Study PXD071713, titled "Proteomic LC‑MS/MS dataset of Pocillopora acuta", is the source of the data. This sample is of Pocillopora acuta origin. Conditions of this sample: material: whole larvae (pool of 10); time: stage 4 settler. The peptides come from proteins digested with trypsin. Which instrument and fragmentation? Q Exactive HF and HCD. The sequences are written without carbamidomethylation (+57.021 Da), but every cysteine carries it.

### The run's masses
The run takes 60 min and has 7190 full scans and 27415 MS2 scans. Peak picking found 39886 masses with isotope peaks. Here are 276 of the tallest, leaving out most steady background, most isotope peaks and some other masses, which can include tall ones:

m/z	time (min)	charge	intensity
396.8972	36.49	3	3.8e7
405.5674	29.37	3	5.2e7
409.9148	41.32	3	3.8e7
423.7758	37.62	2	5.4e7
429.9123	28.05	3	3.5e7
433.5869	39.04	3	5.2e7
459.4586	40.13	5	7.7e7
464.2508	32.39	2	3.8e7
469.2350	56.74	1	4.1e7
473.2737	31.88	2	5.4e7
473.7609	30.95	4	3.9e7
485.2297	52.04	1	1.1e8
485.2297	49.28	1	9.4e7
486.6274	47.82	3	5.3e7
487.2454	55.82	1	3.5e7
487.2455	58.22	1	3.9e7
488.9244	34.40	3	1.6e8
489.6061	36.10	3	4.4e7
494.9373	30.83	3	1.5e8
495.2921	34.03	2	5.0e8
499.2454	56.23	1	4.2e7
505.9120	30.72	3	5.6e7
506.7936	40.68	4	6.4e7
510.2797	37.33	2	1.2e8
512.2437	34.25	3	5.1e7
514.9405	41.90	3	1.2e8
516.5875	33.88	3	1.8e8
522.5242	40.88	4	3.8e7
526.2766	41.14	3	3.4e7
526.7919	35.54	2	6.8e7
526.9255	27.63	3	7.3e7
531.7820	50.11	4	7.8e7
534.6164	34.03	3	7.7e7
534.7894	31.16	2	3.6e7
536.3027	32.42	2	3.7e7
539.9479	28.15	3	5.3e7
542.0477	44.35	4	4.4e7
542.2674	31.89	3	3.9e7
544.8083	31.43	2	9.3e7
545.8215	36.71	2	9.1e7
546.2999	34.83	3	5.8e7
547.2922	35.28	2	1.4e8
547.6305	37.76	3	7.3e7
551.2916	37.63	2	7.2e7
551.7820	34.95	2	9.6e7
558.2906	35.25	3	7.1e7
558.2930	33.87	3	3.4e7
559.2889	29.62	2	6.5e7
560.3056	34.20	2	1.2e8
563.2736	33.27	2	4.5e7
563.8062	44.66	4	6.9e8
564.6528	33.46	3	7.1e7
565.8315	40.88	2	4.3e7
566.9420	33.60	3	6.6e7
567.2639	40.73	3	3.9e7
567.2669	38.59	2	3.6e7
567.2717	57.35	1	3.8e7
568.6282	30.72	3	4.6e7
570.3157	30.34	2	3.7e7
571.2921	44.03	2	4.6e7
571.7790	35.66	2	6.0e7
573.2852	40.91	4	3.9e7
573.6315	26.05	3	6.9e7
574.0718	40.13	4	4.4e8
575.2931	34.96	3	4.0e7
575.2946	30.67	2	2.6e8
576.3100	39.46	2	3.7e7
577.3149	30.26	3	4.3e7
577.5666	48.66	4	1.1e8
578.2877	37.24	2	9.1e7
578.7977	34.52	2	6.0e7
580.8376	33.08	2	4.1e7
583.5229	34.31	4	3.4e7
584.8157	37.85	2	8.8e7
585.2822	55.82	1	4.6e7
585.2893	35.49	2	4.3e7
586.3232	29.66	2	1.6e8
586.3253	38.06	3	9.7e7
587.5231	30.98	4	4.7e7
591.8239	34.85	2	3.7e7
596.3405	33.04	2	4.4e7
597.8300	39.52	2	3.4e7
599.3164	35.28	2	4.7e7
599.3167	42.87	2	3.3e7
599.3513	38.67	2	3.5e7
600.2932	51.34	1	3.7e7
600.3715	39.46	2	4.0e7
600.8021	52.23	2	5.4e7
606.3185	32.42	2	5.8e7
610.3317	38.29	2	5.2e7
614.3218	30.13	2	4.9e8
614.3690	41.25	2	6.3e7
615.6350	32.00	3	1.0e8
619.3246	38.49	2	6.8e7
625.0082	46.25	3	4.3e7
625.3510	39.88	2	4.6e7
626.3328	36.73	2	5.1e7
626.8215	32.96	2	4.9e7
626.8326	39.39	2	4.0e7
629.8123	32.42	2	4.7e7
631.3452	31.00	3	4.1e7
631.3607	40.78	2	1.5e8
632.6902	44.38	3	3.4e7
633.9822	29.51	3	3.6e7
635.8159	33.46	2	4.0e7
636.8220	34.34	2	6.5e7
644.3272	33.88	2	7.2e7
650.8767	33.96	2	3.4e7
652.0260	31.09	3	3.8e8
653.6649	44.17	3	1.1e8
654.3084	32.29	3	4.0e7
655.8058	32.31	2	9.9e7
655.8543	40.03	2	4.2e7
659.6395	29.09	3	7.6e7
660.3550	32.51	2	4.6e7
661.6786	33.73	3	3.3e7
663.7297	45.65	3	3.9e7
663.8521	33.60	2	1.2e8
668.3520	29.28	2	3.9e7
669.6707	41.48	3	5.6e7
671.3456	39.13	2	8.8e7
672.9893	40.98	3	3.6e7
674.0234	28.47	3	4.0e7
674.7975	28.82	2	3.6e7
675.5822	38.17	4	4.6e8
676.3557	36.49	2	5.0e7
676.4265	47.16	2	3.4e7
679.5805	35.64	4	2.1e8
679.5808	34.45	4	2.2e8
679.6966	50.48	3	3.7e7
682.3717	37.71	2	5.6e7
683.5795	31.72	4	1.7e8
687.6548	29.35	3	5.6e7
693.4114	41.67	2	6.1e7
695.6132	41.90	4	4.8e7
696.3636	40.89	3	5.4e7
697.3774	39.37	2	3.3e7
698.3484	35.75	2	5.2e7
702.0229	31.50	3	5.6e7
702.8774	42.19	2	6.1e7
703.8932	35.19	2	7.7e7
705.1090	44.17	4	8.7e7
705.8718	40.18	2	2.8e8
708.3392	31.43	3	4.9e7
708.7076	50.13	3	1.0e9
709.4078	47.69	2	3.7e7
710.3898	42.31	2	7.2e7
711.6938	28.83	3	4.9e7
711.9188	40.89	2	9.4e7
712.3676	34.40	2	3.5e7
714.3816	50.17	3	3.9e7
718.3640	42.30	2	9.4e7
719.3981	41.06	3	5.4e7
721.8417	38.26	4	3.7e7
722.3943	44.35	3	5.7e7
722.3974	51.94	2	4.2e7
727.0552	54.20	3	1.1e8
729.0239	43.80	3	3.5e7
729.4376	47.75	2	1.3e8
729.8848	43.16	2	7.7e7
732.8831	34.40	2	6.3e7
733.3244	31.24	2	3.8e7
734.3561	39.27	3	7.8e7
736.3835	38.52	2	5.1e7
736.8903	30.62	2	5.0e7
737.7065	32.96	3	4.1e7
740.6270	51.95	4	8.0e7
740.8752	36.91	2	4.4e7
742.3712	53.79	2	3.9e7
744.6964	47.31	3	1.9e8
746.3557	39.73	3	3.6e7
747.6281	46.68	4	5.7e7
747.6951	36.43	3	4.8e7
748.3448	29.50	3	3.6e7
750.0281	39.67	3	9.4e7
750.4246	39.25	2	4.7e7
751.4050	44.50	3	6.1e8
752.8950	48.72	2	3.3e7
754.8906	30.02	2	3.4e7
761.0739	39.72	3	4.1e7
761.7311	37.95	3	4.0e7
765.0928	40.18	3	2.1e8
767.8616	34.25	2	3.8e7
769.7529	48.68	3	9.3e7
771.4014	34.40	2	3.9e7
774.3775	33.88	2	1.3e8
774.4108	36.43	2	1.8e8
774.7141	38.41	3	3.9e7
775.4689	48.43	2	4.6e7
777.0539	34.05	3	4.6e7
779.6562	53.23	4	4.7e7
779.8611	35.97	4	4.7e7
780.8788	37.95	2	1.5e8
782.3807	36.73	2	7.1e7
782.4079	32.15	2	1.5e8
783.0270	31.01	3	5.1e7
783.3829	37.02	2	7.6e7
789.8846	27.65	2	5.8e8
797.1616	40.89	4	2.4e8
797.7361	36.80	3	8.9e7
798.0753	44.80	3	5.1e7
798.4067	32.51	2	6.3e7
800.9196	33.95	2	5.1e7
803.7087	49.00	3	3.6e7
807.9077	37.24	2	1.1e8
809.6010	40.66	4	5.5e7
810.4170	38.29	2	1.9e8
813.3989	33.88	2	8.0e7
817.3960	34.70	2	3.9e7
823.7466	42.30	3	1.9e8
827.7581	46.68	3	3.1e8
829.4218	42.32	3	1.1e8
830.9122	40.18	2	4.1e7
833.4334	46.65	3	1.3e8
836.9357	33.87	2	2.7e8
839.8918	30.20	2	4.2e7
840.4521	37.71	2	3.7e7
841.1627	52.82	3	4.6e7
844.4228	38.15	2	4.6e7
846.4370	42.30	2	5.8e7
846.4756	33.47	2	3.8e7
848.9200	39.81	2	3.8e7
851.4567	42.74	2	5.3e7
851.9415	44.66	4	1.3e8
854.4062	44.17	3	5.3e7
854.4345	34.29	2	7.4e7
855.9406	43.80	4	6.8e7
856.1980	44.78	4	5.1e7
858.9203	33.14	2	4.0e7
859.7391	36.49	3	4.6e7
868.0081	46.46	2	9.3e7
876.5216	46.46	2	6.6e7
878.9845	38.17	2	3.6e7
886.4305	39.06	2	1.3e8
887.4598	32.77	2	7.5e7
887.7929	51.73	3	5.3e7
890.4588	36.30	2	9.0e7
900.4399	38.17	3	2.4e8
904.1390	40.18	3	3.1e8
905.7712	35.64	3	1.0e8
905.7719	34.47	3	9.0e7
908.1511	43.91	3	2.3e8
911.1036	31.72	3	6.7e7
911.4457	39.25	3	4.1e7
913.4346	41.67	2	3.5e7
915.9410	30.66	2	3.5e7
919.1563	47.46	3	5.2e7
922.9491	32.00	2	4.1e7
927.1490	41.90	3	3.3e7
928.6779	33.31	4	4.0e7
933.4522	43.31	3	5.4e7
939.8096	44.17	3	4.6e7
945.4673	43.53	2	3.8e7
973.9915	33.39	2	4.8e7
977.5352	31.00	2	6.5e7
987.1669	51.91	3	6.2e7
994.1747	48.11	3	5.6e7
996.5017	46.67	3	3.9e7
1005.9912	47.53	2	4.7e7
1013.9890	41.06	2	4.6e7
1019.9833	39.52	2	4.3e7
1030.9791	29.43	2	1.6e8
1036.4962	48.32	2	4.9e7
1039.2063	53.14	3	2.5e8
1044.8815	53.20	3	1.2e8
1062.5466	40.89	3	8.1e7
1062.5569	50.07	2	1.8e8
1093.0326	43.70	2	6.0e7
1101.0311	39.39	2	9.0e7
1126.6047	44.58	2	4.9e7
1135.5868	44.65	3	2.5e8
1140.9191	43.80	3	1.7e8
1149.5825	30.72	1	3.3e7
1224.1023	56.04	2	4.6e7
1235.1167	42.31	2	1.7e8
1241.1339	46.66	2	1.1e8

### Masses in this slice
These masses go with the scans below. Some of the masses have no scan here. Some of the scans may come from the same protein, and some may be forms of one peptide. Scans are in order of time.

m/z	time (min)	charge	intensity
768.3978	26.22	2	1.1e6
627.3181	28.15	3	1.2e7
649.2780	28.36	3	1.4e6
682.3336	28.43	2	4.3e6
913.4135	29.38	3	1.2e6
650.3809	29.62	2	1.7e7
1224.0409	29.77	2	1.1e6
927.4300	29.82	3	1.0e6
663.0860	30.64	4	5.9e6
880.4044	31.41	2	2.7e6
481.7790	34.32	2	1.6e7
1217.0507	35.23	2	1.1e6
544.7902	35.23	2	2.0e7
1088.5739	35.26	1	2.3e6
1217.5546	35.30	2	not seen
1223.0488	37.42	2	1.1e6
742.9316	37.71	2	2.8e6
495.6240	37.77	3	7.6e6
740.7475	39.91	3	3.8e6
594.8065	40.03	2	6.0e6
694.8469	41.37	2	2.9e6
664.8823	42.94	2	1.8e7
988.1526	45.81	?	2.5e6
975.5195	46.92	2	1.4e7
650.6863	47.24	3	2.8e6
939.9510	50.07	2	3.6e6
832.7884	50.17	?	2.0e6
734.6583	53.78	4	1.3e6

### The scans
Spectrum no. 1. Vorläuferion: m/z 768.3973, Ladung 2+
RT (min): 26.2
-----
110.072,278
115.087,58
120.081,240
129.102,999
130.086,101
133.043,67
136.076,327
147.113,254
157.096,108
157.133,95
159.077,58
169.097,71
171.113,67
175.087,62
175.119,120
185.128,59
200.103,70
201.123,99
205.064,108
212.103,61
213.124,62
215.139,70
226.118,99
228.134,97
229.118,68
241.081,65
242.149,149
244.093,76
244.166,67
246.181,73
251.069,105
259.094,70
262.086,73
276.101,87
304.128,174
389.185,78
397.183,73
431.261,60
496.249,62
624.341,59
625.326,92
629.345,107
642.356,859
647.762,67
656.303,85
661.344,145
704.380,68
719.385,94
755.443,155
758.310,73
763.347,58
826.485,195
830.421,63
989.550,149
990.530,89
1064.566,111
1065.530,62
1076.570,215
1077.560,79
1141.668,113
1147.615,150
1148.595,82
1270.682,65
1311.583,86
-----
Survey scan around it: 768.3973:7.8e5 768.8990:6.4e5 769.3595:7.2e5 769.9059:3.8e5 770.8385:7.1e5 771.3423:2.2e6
Match: ALGM(+15.99)ASYAIPNGQVK
Reliability: 0.99
From: Uncharacterized protein (pdam_00017406, A0A3M6V513, Pocillopora damicornis)
Ions assigned: y1-H2O = 129.102; y1-NH3 = 130.086; immonium Y = 136.076; y1 = 147.113; a2 = 157.133; b2 = 185.128; b3 = 242.149; y2 = 246.181; internal GM(+15.99)A = 276.101; b4 = 389.185; internal PNGQ = 397.183; y4 = 431.261; internal PNGQV = 496.249; y6-NH3 = 625.326; y6 = 642.356; y7 = 755.443; b8-H2O = 763.347; y8 = 826.485; y10 = 1076.570; y11 = 1147.615

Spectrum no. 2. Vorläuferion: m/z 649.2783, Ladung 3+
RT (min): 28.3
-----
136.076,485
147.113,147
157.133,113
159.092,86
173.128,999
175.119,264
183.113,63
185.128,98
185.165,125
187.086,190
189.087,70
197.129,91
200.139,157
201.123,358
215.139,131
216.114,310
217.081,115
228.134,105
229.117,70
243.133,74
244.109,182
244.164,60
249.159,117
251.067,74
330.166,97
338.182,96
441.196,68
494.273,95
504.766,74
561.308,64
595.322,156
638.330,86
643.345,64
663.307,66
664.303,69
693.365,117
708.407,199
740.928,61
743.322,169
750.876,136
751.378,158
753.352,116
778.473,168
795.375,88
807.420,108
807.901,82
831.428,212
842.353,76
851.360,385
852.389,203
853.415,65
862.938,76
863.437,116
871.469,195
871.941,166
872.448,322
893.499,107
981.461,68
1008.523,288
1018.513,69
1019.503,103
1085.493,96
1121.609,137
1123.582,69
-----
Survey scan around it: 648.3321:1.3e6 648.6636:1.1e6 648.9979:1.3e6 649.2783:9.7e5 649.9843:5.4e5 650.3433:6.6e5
Match: GWSECDSDHYLTGVYR via the M+1 peak
Reliability: 0.99
From: Uncharacterized protein (pdam_00017406, A0A3M6V513, Pocillopora damicornis)
Ions assigned: immonium Y = 136.076; immonium W = 159.092; y1 = 175.119; a2 = 216.114; b2 = 244.109; y2 = 338.182; y4 = 494.273; y8++ = 504.766; y5 = 595.322; y11++ = 663.307; y6 = 708.407; y12++ = 743.322; y14-H2O++ = 842.353; y14++ = 851.360; y7 = 871.469; y8 = 1008.523

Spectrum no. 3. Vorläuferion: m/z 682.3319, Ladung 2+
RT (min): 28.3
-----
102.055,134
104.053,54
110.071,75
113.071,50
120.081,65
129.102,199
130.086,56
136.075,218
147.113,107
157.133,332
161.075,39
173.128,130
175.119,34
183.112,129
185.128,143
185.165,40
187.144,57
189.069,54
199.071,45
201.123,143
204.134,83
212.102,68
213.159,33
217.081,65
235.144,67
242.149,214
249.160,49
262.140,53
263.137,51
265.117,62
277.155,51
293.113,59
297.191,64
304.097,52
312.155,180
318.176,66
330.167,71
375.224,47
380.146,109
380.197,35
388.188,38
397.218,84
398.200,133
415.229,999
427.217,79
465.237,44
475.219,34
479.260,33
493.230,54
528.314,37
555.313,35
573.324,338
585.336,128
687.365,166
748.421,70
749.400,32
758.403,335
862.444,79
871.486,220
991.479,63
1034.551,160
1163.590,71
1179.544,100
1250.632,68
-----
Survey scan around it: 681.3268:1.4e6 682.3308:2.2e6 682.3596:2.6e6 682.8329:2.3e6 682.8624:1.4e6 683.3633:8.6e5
Match: ALGMENYGIPNGK
Reliability: 0.90
From: Uncharacterized protein (pdam_00017406, A0A3M6V513, Pocillopora damicornis)
Ions assigned: immonium E = 102.055; immonium M = 104.053; y1-H2O = 129.102; y1-NH3 = 130.086; immonium Y = 136.075; y1 = 147.113; a2 = 157.133; internal GM-CO = 161.075; b2 = 185.128; internal GM = 189.069; y2 = 204.134; internal PN = 212.102; b3 = 242.149; y3 = 318.176; y4-H2O = 397.218; y4-NH3 = 398.200; y4 = 415.229; y5 = 528.314; y6 = 585.336; y8 = 862.444; y9 = 991.479; y11 = 1179.544
Another precursor seems to contribute: LSEYLANPTLDK [z=2] - b2 = 201.123; y2 = 262.140; b3 = 330.167; y3 = 375.224; b4 = 493.230; y5 = 573.324; y6 = 687.365; y7 = 758.403; y8 = 871.486; y9 = 1034.551; y10 = 1163.590; y11 = 1250.632

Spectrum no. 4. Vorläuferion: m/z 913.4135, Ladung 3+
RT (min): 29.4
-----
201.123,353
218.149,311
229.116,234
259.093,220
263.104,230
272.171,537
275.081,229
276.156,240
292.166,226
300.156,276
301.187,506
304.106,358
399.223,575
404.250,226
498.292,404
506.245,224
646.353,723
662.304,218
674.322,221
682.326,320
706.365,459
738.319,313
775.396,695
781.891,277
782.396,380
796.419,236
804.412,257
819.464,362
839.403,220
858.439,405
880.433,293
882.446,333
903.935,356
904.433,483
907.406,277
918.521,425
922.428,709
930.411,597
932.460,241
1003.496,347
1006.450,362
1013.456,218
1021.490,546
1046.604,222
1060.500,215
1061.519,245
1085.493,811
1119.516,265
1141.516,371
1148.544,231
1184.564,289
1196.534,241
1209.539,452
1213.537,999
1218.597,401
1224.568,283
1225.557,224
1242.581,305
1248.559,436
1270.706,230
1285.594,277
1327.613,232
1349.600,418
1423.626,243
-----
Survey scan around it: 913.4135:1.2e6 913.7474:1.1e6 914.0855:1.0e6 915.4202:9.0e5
Match: YKLQYSDDGATFSYYM(+15.99)EAGQSVAK
Reliability: 0.90
From: Uncharacterized protein (pdam_00017406, A0A3M6V513, Pocillopora damicornis)
Ions assigned: y2-NH3 = 201.123; y2 = 218.149; b2 = 292.166; y4 = 404.250; p-H2O+++ = 907.406; b8 = 1013.456; b10 = 1141.516; y12 = 1349.600
Another precursor seems to contribute: FDEEEEKVLSLTEEK [z=2] - b2 = 263.104; y2 = 276.156; y4 = 506.245; y6 = 706.365; y9 = 1046.604; b9 = 1119.516

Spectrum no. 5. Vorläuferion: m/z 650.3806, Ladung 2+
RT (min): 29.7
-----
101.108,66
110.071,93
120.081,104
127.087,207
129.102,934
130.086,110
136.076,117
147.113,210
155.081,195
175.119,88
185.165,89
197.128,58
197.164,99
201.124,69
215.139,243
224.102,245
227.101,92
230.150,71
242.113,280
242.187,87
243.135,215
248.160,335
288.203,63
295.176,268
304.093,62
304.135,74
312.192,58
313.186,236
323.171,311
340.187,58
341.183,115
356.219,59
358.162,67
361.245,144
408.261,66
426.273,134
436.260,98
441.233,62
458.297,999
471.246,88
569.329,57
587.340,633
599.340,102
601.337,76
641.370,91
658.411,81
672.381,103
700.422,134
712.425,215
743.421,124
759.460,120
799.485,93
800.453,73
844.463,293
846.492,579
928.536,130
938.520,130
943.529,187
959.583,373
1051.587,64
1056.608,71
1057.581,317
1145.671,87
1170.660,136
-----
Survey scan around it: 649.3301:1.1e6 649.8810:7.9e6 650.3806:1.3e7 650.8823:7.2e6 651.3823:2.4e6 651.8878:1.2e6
Match: GPSVISTTVPLTK
Reliability: 0.99
From: Uncharacterized protein (pdam_00017406, A0A3M6V513, Pocillopora damicornis)
Ions assigned: immonium K = 101.108; a2 = 127.087; y1-H2O = 129.102; y1-NH3 = 130.086; y1 = 147.113; b2 = 155.081; internal VP = 197.128; internal IS = 201.124; internal LT = 215.139; b3-H2O = 224.102; y2-H2O = 230.150; b3 = 242.113; y2 = 248.160; internal PLT = 312.192; a4 = 313.186; b4-H2O = 323.171; b4 = 341.183; y3 = 361.245; b5-H2O = 436.260; y4 = 458.297; p-H2O++ = 641.370; y6 = 658.411; y7 = 759.460; y8 = 846.492; y9 = 959.583; y11 = 1145.671
Another precursor seems to contribute: KLEEVIPELTK [z=2] - b2 = 242.187; y5 = 587.340; b5 = 599.340; y6 = 700.422; b6 = 712.425; y8 = 928.536; b8 = 938.520; y9 = 1057.581; y10 = 1170.660

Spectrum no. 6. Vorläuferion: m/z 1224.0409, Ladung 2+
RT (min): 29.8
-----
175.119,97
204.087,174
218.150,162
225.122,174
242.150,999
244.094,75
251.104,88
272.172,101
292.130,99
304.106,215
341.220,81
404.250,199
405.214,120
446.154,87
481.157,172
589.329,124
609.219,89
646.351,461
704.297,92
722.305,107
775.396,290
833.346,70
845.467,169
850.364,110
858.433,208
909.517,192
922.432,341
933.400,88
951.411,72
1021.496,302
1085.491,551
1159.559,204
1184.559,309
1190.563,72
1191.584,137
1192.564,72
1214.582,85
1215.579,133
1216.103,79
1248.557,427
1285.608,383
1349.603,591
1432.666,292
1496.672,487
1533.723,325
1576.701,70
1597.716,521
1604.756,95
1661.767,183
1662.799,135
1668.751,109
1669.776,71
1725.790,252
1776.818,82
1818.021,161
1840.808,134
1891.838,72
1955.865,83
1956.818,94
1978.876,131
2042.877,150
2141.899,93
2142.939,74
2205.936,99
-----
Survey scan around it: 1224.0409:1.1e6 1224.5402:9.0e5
Compared with scan 4, the neutral mass is about 291.15 Da lighter. Shared peaks include scan 4's y2, y4 and y12. Shifted by that mass: that scan's b8 to 722.305 (b6 here), b10 to 850.364 (b8 here).
Match: LQYSDDGATFSYYM(+15.99)EAGQSVAK
Reliability: 0.99
From: Uncharacterized protein (pdam_00017406, A0A3M6V513, Pocillopora damicornis)
Ions assigned: y2 = 218.150; b2-NH3 = 225.122; b2 = 242.150; internal DGA = 244.094; y4 = 404.250; b3 = 405.214; internal YSDD = 481.157; y6 = 589.329; b6-H2O = 704.297; b6 = 722.305; b8 = 850.364; b9-H2O = 933.400; b9 = 951.411; y12-CH4SO = 1285.608; y12 = 1349.603; y13 = 1496.672; y14-CH4SO = 1533.723; y14 = 1597.716; y15-CH4SO = 1604.756; y15 = 1668.751; y16 = 1725.790; y17-CH4SO = 1776.818; y17 = 1840.808; y18-CH4SO = 1891.838; y18 = 1955.865; y19-CH4SO = 1978.876; y19 = 2042.877; y20 = 2205.936

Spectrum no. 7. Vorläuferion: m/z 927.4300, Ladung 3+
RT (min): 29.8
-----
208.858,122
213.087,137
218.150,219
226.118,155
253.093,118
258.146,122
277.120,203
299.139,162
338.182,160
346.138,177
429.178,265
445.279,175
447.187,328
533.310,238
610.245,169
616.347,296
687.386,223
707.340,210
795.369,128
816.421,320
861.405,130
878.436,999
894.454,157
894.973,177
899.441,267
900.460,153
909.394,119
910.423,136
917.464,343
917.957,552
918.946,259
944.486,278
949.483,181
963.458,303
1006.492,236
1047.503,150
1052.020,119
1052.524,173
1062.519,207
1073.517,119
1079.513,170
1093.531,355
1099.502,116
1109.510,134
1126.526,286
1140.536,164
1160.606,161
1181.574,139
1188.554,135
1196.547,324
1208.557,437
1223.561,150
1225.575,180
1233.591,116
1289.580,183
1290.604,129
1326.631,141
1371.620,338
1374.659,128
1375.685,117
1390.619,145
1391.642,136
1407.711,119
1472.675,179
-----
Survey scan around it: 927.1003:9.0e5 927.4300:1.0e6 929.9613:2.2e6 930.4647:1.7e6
Match: YKLQYSDNGATFTYYM(+15.99)EAGQNVAK via the M+2 peak
Reliability: 0.85
From: Uncharacterized protein (pdam_00017406, A0A3M6V513, Pocillopora damicornis)
Ions assigned: y2 = 218.150; b4 = 533.310; y6 = 616.347; y7 = 687.386; y8 = 816.421; y9 = 963.458; y10-CH4SO = 1062.519; y10-NH3 = 1109.510; y10 = 1126.526; b10 = 1140.536; b11-H2O = 1223.561; y11 = 1289.580; y12-CH4SO = 1326.631; b12-NH3 = 1371.620; y12 = 1390.619; b13-NH3 = 1472.675

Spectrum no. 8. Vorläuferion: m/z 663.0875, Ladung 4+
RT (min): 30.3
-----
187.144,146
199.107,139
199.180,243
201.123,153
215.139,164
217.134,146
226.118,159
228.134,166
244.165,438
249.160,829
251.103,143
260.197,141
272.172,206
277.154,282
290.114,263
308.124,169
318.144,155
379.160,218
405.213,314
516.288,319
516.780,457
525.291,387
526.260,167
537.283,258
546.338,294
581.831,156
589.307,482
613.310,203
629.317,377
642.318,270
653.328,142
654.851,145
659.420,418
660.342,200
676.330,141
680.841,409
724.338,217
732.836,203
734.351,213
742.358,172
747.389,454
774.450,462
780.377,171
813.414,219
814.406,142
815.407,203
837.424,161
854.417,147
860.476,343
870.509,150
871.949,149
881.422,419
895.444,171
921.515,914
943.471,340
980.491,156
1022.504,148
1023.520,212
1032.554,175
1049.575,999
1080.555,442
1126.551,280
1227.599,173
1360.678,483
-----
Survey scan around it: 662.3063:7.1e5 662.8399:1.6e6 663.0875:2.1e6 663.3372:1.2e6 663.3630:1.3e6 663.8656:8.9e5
Match: GSYALIGTPDANKPPWVTQDQHPR via the M+1 peak
Reliability: 0.90
From: Uncharacterized protein (pdam_00017406, A0A3M6V513, Pocillopora damicornis)
Ions assigned: y2 = 272.172; b3-H2O = 290.114; b3 = 308.124; y5-NH3++ = 318.144; b4 = 379.160; internal PDANK = 526.260; y4 = 537.283; y16+++ = 629.317; y11++ = 680.841; y6 = 780.377; y14++ = 837.424; y7 = 881.422; y16++ = 943.471; y8 = 980.491; y18++ = 1022.504; y11 = 1360.678

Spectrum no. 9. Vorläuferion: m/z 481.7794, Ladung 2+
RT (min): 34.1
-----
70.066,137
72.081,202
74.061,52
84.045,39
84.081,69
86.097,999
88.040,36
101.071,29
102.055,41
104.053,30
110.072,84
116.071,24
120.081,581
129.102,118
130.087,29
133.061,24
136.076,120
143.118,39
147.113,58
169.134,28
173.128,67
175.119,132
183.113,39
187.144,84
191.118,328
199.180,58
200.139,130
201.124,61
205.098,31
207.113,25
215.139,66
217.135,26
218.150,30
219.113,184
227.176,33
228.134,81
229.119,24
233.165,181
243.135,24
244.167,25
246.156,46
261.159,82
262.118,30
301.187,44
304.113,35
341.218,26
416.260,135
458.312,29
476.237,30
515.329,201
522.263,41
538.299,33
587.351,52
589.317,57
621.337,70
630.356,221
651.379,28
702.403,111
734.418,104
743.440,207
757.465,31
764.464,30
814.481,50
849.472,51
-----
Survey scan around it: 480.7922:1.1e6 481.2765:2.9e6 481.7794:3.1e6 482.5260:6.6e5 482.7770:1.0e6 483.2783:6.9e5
Match: IFLLEEAK
Reliability: 0.90
From: Uncharacterized protein (pdam_00017406, A0A3M6V513, Pocillopora damicornis)
Ions assigned: immonium E-H2O = 84.045; immonium K-NH3 = 84.081; immonium L/I = 86.097; immonium E = 102.055; immonium F = 120.081; y1-H2O = 129.102; y1-NH3 = 130.087; y1 = 147.113; y2-H2O = 200.139; y2-NH3 = 201.124; y2 = 218.150; a2 = 233.165; b2 = 261.159; y4 = 476.237; y5 = 589.317; y6 = 702.403; y7 = 849.472
Another precursor seems to contribute: AFLDVGLAR [z=2] - y1 = 175.119; b2 = 219.113; y2 = 246.156; y4 = 416.260; y5 = 515.329; y6 = 630.356; y7 = 743.440

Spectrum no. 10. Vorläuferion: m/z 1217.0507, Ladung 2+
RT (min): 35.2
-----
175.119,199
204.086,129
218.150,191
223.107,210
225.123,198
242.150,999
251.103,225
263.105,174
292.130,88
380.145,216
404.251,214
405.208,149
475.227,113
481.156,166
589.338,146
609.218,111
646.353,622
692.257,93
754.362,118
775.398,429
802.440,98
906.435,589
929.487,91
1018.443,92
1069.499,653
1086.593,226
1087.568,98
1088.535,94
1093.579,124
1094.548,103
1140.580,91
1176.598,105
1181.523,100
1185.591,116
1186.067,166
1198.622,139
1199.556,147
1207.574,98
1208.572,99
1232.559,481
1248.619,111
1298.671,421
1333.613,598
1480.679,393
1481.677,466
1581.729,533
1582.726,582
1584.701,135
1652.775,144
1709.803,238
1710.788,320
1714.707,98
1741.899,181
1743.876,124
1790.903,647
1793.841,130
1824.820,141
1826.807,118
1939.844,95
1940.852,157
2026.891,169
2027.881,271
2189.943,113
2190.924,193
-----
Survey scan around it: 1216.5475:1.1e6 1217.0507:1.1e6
Match: LQYSDDGATFSYYMEAGQSVAK via the M+2 peak
Reliability: 0.99
From: Uncharacterized protein (pdam_00017406, A0A3M6V513, Pocillopora damicornis)
Ions assigned: y2 = 218.150; b2-NH3 = 225.123; b2 = 242.150; y4 = 404.251; b3 = 405.208; b4-NH3 = 475.227; internal YSDD = 481.156; y6 = 589.338; y12 = 1333.613; y13 = 1480.679; y13 iso1 = 1481.677; y14 = 1581.729; y14 iso1 = 1582.726; y15 = 1652.775; y16 = 1709.803; y17 = 1824.820; y18 = 1939.844; y18 iso1 = 1940.852; y19 = 2026.891; y19 iso1 = 2027.881; y20 = 2189.943

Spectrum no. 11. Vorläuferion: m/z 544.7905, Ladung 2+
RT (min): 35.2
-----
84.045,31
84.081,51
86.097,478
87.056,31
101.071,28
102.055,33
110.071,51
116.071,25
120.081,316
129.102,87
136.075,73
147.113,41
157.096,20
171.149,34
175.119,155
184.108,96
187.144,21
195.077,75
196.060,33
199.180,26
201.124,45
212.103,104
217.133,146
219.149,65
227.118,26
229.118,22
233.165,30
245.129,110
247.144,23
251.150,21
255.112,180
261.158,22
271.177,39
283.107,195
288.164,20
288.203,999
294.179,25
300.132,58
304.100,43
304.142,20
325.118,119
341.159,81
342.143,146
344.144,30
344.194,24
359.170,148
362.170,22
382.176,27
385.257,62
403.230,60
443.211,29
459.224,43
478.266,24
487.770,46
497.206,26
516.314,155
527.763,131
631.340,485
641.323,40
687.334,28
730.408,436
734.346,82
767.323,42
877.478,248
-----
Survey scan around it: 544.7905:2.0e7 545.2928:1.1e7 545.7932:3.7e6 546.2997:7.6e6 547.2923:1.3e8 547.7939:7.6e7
Match: NPFVDIDIR
Reliability: 0.99
From: Uncharacterized protein (pdam_00017406, A0A3M6V513, Pocillopora damicornis)
Ions assigned: immonium L/I = 86.097; a1 = 87.056; immonium F = 120.081; y1 = 175.119; a2 = 184.108; b2-NH3 = 195.077; internal DI-CO = 201.124; b2 = 212.103; internal PF-CO = 217.133; internal FV-CO = 219.149; internal DI = 229.118; internal PF = 245.129; internal FV = 247.144; y2-NH3 = 271.177; y2 = 288.203; b3-H2O = 341.159; b3-NH3 = 342.143; internal DID = 344.144; internal PFV = 344.194; b3 = 359.170; internal FVD = 362.170; y3 = 403.230; internal VDID = 443.211; internal PFVD = 459.224; y8++ = 487.770; y4 = 516.314; y5 = 631.340; internal PFVDID = 687.334; y6 = 730.408; y7 = 877.478

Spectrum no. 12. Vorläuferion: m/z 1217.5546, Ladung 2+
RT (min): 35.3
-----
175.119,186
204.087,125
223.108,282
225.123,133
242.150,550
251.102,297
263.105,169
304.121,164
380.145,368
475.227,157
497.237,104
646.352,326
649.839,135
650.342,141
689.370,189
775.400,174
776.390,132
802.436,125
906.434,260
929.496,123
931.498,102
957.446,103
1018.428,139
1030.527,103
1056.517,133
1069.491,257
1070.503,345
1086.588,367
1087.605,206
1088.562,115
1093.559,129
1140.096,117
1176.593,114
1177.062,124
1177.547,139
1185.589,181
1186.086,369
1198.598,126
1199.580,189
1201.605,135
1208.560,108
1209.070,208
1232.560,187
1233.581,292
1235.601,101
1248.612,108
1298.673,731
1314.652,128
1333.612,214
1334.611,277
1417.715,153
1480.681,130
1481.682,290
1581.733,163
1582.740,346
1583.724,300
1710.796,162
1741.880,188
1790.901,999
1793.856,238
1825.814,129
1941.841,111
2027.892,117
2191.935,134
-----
Match: LQYSDDGATFSYYMEAGQSVAK via the M+3 peak
Reliability: 0.60
From: Uncharacterized protein (pdam_00017406, A0A3M6V513, Pocillopora damicornis), if the peptide is right
Ions assigned: b2-NH3 = 225.123; b2 = 242.150; b4-NH3 = 475.227; y12 = 1333.612; y12 iso1 = 1334.611; y13 = 1480.681; y13 iso1 = 1481.682; y14 = 1581.733; y14 iso1 = 1582.740

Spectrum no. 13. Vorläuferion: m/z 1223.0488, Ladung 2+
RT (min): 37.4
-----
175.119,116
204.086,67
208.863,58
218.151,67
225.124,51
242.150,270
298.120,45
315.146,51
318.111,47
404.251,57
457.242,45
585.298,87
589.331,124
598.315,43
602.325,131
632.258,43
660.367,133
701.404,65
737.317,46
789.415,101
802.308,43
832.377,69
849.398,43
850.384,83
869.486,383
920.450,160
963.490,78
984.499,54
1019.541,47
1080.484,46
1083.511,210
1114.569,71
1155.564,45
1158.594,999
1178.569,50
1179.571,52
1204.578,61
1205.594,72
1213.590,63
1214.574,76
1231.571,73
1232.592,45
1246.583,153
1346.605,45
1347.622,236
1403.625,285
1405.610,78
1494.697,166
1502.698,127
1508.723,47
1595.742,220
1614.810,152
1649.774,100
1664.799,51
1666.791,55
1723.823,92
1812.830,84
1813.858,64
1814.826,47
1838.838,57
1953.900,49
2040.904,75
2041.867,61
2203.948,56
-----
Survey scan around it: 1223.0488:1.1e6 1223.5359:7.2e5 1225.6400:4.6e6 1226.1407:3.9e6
Match: LQYSDDGATFTYYMEAGQSVAK
Reliability: 0.99
From: a variant or close relative of Uncharacterized protein (pdam_00017406, A0A3M6V513, Pocillopora damicornis)
Ions assigned: y2 = 218.151; b2-NH3 = 225.124; b2 = 242.150; y4 = 404.251; y6 = 589.331; y7 = 660.367; y8 = 789.415; y9 = 920.450; b10-H2O = 1080.484; y10 = 1083.511; y11 = 1246.583; y12 = 1347.622; y13 = 1494.697; y14 = 1595.742; y15-NH3 = 1649.774; y15 = 1666.791; y16 = 1723.823; y17 = 1838.838; y19 = 2040.904; b18 = 2041.867; y20 = 2203.948

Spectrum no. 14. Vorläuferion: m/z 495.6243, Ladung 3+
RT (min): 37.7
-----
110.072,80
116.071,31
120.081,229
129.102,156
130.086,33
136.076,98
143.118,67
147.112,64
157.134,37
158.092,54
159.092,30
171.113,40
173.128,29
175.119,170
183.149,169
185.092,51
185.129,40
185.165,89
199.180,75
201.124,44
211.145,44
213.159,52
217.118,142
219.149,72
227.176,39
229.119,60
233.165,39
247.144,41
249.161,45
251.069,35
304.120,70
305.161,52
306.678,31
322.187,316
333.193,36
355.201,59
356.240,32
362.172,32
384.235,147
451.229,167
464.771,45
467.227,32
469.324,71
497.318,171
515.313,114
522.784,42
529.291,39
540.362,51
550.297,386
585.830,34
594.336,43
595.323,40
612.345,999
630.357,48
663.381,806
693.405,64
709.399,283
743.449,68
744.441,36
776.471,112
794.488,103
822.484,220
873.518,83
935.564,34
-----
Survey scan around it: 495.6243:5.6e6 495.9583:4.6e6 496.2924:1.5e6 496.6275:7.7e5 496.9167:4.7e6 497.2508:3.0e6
Match: RVGAIDPILVEFR
Reliability: 0.99
From: a variant or close relative of Uncharacterized protein (pdam_00017406, A0A3M6V513, Pocillopora damicornis)
Ions assigned: b2-NH3++ = 120.081; internal AI-CO = 157.134; y1-NH3 = 158.092; y1 = 175.119; internal PI-CO = 183.149; internal AI = 185.129; internal LV-CO = 185.165; internal IL-CO = 199.180; internal ID-CO = 201.124; internal PI = 211.145; internal LV = 213.159; internal IL = 227.176; internal ID = 229.119; b5++ = 249.161; y2-NH3 = 305.161; b6++ = 306.678; y2 = 322.187; b7++ = 355.201; a4 = 356.240; b4 = 384.235; y3 = 451.229; a5 = 469.324; b5 = 497.318; y4 = 550.297; b6-H2O = 594.336; b6-NH3 = 595.323; b6 = 612.345; y5 = 663.381; b7 = 709.399; y6 = 776.471; a8 = 794.488; b8 = 822.484; y7 = 873.518; b9 = 935.564

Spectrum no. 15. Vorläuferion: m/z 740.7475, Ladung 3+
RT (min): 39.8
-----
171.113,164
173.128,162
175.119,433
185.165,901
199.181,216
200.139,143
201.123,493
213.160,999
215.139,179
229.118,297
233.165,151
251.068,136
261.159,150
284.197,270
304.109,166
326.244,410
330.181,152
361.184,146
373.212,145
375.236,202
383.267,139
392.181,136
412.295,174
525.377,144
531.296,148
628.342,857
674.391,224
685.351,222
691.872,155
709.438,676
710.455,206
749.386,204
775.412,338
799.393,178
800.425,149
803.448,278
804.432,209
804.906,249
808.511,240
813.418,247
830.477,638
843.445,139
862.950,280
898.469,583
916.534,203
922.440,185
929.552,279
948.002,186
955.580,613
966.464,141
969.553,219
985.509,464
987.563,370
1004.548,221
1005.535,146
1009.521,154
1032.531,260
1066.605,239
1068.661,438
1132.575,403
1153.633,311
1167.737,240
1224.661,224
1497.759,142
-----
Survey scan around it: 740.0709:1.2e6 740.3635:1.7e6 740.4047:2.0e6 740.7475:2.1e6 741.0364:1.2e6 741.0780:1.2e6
Match: IVLVAVQDSAASHVGVALDSLR
Reliability: 0.99
From: Uncharacterized protein (pdam_00017406, A0A3M6V513, Pocillopora damicornis)
Ions assigned: y1 = 175.119; a2 = 185.165; b2 = 213.160; internal LVA = 284.197; b3 = 326.244; y3 = 375.236; internal VLVA = 383.267; y6 = 674.391; y14++ = 691.872; y15++ = 749.386; y16-NH3++ = 804.906; y16++ = 813.418; y8 = 830.477; y17++ = 862.950; y18++ = 898.469; y9 = 929.552; y19++ = 948.002; y20++ = 1004.548; y10 = 1066.605; y11 = 1153.633; y12 = 1224.661; y15 = 1497.759
Another precursor seems to contribute: KAIVIFVPVPQIR [z=2] - b2 = 200.139; b4 = 412.295; b5 = 525.377; y6 = 709.438; y9 = 1068.661

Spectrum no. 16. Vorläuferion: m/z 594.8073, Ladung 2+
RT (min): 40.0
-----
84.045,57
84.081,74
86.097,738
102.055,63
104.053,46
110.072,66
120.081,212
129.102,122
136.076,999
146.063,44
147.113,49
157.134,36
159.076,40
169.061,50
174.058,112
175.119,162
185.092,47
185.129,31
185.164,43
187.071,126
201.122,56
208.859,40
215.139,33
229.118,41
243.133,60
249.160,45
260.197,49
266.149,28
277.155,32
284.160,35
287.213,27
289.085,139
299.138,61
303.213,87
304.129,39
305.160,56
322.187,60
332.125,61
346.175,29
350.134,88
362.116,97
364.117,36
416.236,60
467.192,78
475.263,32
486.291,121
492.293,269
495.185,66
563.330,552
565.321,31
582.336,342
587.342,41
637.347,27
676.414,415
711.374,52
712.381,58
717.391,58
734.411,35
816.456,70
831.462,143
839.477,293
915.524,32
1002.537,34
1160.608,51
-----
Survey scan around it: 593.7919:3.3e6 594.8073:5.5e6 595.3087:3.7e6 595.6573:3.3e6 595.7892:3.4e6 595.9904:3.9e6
Match: EGYYLAGIFR
Reliability: 0.99
From: Uncharacterized protein (pdam_00017406, A0A3M6V513, Pocillopora damicornis)
Ions assigned: immonium E-H2O = 84.045; immonium L/I = 86.097; a1 = 102.055; immonium F = 120.081; immonium Y = 136.076; internal LA-CO = 157.134; a2 = 159.076; b2-H2O = 169.061; y1 = 175.119; internal LA = 185.129; b2 = 187.071; internal YL-CO = 249.160; internal YL = 277.155; y2-NH3 = 305.160; y2 = 322.187; b3-H2O = 332.125; b3 = 350.134; y4-NH3 = 475.263; y4 = 492.293; b4-H2O = 495.185; y5 = 563.330; y6 = 676.414; y7 = 839.477; y8 = 1002.537
Another precursor seems to contribute: IDPSVIGGMVVEIGDKR [z=3] - b2 = 229.118; y2 = 303.213; y6 = 717.391; y7 = 816.456; y8 = 915.524; y11 = 1160.608

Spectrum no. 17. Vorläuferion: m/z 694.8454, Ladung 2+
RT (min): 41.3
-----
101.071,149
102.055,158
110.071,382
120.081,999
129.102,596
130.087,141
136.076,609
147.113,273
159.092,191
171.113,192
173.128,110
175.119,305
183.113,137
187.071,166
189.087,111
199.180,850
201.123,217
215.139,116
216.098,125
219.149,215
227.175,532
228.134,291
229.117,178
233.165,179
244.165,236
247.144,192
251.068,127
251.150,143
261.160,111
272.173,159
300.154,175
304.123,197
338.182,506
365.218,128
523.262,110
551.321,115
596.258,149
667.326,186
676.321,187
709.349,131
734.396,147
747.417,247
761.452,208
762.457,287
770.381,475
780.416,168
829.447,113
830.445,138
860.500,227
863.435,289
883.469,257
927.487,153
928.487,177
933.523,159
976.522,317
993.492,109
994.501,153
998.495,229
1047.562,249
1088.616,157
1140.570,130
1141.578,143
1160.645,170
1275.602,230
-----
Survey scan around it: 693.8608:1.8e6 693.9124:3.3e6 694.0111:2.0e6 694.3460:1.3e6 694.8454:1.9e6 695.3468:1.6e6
Match: IGGYDLGFLDYR
Reliability: 0.99
From: a variant or close relative of Uncharacterized protein (pdam_00017406, A0A3M6V513, Pocillopora damicornis)
Ions assigned: immonium F = 120.081; immonium Y = 136.076; b2 = 171.113; y1 = 175.119; b3 = 228.134; y2 = 338.182; y6 = 770.381; y7 = 883.469; y8 = 998.495; y11 = 1275.602

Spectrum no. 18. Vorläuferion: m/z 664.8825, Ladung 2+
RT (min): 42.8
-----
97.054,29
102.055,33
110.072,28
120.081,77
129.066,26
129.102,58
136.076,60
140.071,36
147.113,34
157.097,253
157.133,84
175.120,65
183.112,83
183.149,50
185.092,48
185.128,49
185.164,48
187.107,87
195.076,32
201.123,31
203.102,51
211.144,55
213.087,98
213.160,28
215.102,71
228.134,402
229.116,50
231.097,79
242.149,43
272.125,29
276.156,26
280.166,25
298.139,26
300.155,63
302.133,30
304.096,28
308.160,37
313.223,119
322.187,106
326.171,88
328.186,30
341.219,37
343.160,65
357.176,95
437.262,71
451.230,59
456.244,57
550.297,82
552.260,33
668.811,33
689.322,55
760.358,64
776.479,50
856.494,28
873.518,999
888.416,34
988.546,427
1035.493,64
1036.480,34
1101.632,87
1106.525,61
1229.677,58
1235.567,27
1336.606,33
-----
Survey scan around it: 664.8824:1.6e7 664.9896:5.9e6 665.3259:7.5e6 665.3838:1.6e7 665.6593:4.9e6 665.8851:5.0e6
Compared with scan 14, the neutral mass is about 156.10 Da lighter. Recurring here: scan 14's y1, y2, y3, y4 and y7. Shifted by that mass: that scan's b4 to 228.134 (b3 here), b5 to 341.219 (b4 here), b6 to 456.244 (b5 here).
Match: VGAIDPILVEFR
Reliability: 0.99
From: a variant or close relative of Uncharacterized protein (pdam_00017406, A0A3M6V513, Pocillopora damicornis)
Ions assigned: immonium E = 102.055; immonium F = 120.081; internal GA = 129.066; a2 = 129.102; b2 = 157.097; internal AI-CO = 157.133; y1 = 175.120; internal PI-CO = 183.149; internal DP-CO = 185.092; internal AI = 185.128; internal LV-CO = 185.164; internal PI = 211.144; internal DP = 213.087; internal LV = 213.160; b3 = 228.134; internal GAI = 242.149; internal AID = 300.155; a4 = 313.223; y2 = 322.187; internal IDP = 326.171; b4 = 341.219; internal GAID = 357.176; y7++ = 437.262; y3 = 451.230; b5 = 456.244; y4 = 550.297; y7-NH3 = 856.494; y7 = 873.518; y8 = 988.546; y9 = 1101.632; y11 = 1229.677
Another precursor seems to contribute: ETLVDVTEAFQAHFEEK [z=3] - y1 = 147.113; b2 = 231.097; y2 = 276.156; y5 = 689.322; y6 = 760.358; y7 = 888.416; y8 = 1035.493; y9 = 1106.525; y10 = 1235.567

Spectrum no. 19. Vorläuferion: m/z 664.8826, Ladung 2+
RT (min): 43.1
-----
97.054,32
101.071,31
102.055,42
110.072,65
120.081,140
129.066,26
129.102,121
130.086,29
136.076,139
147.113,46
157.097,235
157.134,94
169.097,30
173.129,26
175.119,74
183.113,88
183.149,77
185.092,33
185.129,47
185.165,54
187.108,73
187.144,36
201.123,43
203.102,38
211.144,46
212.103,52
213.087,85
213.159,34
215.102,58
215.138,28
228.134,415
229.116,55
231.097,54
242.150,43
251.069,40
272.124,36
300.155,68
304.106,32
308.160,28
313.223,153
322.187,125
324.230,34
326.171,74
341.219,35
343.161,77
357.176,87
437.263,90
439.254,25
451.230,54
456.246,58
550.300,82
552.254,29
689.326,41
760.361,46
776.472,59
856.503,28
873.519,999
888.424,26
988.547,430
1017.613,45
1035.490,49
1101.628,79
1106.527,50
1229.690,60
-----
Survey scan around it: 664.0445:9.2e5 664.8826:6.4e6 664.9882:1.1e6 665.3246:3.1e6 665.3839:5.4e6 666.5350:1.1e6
The same precursor as scan 18 and at about the same time. Shared peaks include scan 18's y2, y3, y4, y7, y7++, y8, y9 and y11.
Match: VGAIDPILVEFR
Reliability: 0.99
From: a variant or close relative of Uncharacterized protein (pdam_00017406, A0A3M6V513, Pocillopora damicornis)
Ions assigned: internal GA-CO = 101.071; immonium E = 102.055; immonium F = 120.081; internal GA = 129.066; a2 = 129.102; b2 = 157.097; internal AI-CO = 157.134; y1 = 175.119; internal PI-CO = 183.149; internal DP-CO = 185.092; internal AI = 185.129; internal LV-CO = 185.165; internal ID-CO = 201.123; internal PI = 211.144; internal DP = 213.087; internal LV = 213.159; b3 = 228.134; internal ID = 229.116; internal GAI = 242.150; internal AID = 300.155; a4 = 313.223; y2 = 322.187; internal PIL = 324.230; internal IDP = 326.171; b4 = 341.219; internal GAID = 357.176; y7++ = 437.263; internal IDPI = 439.254; y3 = 451.230; b5 = 456.246; y4 = 550.300; y6 = 776.472; y7 = 873.519; y8 = 988.547; y9 = 1101.628; y11 = 1229.690

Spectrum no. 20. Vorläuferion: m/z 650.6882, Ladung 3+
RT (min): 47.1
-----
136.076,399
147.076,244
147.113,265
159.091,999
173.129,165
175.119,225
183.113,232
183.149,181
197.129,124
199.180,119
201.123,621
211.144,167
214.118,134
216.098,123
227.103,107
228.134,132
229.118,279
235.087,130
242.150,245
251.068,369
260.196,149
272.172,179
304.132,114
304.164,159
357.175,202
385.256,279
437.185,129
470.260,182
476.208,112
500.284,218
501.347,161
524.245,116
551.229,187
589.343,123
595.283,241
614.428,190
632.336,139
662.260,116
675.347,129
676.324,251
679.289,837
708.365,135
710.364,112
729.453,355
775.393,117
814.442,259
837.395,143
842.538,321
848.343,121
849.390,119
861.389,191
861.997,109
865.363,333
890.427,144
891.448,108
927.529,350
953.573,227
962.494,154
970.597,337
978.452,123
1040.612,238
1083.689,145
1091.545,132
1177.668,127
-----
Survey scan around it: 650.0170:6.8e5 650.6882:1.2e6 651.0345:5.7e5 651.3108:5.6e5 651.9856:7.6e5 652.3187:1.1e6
Match: HNNANQWLQIDLGALLK via the M+2 peak
Reliability: 0.99
From: Uncharacterized protein (pdam_00017406, A0A3M6V513, Pocillopora damicornis)
Ions assigned: y1 = 147.113; immonium W = 159.091; b2-NH3 = 235.087; internal LGA = 242.150; y2 = 260.196; internal QID = 357.175; b4 = 437.185; internal LQID = 470.260; y5 = 501.347; b5 = 551.229; y6 = 614.428; b6-NH3 = 662.260; b6 = 679.289; y7 = 729.453; y8 = 842.538; b7-NH3 = 848.343; b7 = 865.363; y9-NH3 = 953.573; y9 = 970.597; b8 = 978.452; y10 = 1083.689

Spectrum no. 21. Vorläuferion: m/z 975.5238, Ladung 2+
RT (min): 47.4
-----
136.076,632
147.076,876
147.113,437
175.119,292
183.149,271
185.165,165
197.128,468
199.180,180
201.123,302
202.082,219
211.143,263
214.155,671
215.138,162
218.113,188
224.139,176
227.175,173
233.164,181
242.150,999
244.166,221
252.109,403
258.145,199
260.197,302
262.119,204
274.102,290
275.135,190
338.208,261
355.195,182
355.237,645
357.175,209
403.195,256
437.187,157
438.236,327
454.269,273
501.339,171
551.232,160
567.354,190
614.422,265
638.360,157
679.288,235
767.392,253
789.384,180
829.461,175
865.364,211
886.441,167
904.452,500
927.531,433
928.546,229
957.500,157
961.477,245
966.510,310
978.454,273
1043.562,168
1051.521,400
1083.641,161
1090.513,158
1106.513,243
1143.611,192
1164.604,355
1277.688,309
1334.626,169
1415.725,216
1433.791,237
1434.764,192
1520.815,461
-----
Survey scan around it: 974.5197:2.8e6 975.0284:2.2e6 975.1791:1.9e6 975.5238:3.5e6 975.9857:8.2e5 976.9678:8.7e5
Match: HNNANQWLQIDLGALLK via the M+2 peak
Reliability: 0.99
From: Uncharacterized protein (pdam_00017406, A0A3M6V513, Pocillopora damicornis)
Ions assigned: y1 = 147.113; b2 = 252.109; y2 = 260.197; b4 = 437.187; y5 = 501.339; b5 = 551.232; y6 = 614.422; b6 = 679.288; b7 = 865.364; b8 = 978.454; b9 = 1106.513; b11 = 1334.626

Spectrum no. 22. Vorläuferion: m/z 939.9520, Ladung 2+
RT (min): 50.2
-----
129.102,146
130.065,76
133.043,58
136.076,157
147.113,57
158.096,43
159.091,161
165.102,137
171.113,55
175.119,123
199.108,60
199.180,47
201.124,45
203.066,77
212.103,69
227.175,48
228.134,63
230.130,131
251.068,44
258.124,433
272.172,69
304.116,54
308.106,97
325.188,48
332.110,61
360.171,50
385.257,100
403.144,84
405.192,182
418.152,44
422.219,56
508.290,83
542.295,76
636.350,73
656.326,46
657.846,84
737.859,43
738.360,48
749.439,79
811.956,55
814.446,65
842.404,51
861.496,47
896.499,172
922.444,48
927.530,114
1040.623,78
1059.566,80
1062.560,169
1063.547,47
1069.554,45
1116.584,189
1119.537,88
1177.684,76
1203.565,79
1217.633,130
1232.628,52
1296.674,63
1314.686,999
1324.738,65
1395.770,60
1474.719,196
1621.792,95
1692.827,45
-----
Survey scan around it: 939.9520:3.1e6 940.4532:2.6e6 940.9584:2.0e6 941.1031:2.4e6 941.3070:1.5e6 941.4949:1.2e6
Match: WAFCPTGYFLQGLYR
Reliability: 0.99
From: Uncharacterized protein (pdam_00017406, A0A3M6V513, Pocillopora damicornis)
Ions assigned: immonium C(cam) = 133.043; immonium Y = 136.076; immonium W = 159.091; internal GL = 171.113; y1 = 175.119; internal PT = 199.108; a2 = 230.130; b2 = 258.124; internal FC = 308.106; b3 = 405.192; y4 = 508.290; y5 = 636.350; y11++ = 657.846; y12++ = 737.859; y12++ iso1 = 738.360; y6 = 749.439; y7 = 896.499; y8 = 1059.566; y9 = 1116.584; y10 = 1217.633; y11-H2O = 1296.674; y11 = 1314.686; y12 = 1474.719; y13 = 1621.792; y14 = 1692.827

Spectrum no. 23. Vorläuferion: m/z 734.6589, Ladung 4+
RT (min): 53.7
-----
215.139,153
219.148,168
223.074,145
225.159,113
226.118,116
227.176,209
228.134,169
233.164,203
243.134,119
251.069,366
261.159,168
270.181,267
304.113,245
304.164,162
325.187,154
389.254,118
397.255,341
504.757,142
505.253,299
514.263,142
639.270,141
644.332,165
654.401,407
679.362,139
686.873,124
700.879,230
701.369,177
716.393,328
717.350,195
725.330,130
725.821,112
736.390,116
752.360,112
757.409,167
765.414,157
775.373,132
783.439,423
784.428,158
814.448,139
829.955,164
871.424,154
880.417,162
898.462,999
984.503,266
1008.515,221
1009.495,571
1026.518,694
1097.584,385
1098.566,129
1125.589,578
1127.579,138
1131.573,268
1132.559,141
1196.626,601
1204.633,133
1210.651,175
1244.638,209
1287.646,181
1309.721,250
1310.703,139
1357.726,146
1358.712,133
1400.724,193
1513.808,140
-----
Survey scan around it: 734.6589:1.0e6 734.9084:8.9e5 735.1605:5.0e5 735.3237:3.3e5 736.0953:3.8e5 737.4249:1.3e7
Match: LGVFLDAQEADKIILIAVQDEGSIHLK
Reliability: 0.99
From: Uncharacterized protein (pdam_00017406, A0A3M6V513, Pocillopora damicornis)
Ions assigned: internal II = 227.176; internal VQ = 228.134; internal FL-CO = 233.164; internal FL = 261.159; b3 = 270.181; internal GVF = 304.164; y3 = 397.255; y9-H2O++ = 504.757; y9-NH3++ = 505.253; b12++ = 644.332; y6 = 654.401; b13++ = 700.879; b7 = 716.393; b14++ = 757.409; y7-H2O = 765.414; y7 = 783.439; y8 = 898.462; y9-H2O = 1008.515; y9-NH3 = 1009.495; y9 = 1026.518; y10 = 1125.589; y11 = 1196.626; b23-H2O++ = 1204.633; b12 = 1287.646; y12 = 1309.721; b13 = 1400.724; b14 = 1513.808

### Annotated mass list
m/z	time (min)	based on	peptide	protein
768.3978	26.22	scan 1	ALGM(+15.99)ASYAIPNGQVK	Uncharacterized protein (A0A3M6V513)
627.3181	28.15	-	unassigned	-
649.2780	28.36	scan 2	GWSECDSDHYLTGVYR via the M+1 peak	Uncharacterized protein (A0A3M6V513)
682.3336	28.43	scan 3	ALGMENYGIPNGK	Uncharacterized protein (A0A3M6V513)
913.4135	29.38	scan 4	YKLQYSDDGATFSYYM(+15.99)EAGQSVAK	Uncharacterized protein (A0A3M6V513)
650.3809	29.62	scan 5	GPSVISTTVPLTK	Uncharacterized protein (A0A3M6V513)
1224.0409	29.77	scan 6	LQYSDDGATFSYYM(+15.99)EAGQSVAK	Uncharacterized protein (A0A3M6V513)
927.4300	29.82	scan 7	YKLQYSDNGATFTYYM(+15.99)EAGQNVAK via the M+2 peak	Uncharacterized protein (A0A3M6V513)
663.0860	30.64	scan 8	GSYALIGTPDANKPPWVTQDQHPR via the M+1 peak	Uncharacterized protein (A0A3M6V513)
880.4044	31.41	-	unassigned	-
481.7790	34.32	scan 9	IFLLEEAK	Uncharacterized protein (A0A3M6V513)
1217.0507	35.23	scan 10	LQYSDDGATFSYYMEAGQSVAK via the M+2 peak	Uncharacterized protein (A0A3M6V513)
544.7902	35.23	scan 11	NPFVDIDIR	Uncharacterized protein (A0A3M6V513)
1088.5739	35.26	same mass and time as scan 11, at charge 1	NPFVDIDIR	Uncharacterized protein (A0A3M6V513)
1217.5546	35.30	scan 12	LQYSDDGATFSYYMEAGQSVAK via the M+3 peak (uncertain)	Uncharacterized protein (A0A3M6V513), if the peptide is right
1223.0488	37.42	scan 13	LQYSDDGATFTYYMEAGQSVAK	a variant or close relative of Uncharacterized protein (A0A3M6V513)
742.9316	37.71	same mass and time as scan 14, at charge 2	RVGAIDPILVEFR	a variant or close relative of Uncharacterized protein (A0A3M6V513)
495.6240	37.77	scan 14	RVGAIDPILVEFR	a variant or close relative of Uncharacterized protein (A0A3M6V513)
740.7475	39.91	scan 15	IVLVAVQDSAASHVGVALDSLR	Uncharacterized protein (A0A3M6V513)
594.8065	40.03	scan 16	EGYYLAGIFR	Uncharacterized protein (A0A3M6V513)
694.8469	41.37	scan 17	IGGYDLGFLDYR	a variant or close relative of Uncharacterized protein (A0A3M6V513)
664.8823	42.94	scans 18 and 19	VGAIDPILVEFR	a variant or close relative of Uncharacterized protein (A0A3M6V513)
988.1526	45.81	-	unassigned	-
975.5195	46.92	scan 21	HNNANQWLQIDLGALLK via the M+2 peak	Uncharacterized protein (A0A3M6V513)
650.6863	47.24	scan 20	HNNANQWLQIDLGALLK via the M+2 peak	Uncharacterized protein (A0A3M6V513)
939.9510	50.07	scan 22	WAFCPTGYFLQGLYR	Uncharacterized protein (A0A3M6V513)
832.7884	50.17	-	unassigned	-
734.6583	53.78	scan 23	LGVFLDAQEADKIILIAVQDEGSIHLK	Uncharacterized protein (A0A3M6V513)

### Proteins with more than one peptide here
- Scans 1, 2, 3, 4, 5, 6, 7, 8, 9, 10, 11, 13, 14, 15, 16, 17, 18, 19, 20, 21, 22 and 23: 19 peptides of Uncharacterized protein (pdam_00017406, A0A3M6V513, Pocillopora damicornis) or of its close relatives. Scan 12 may belong here too.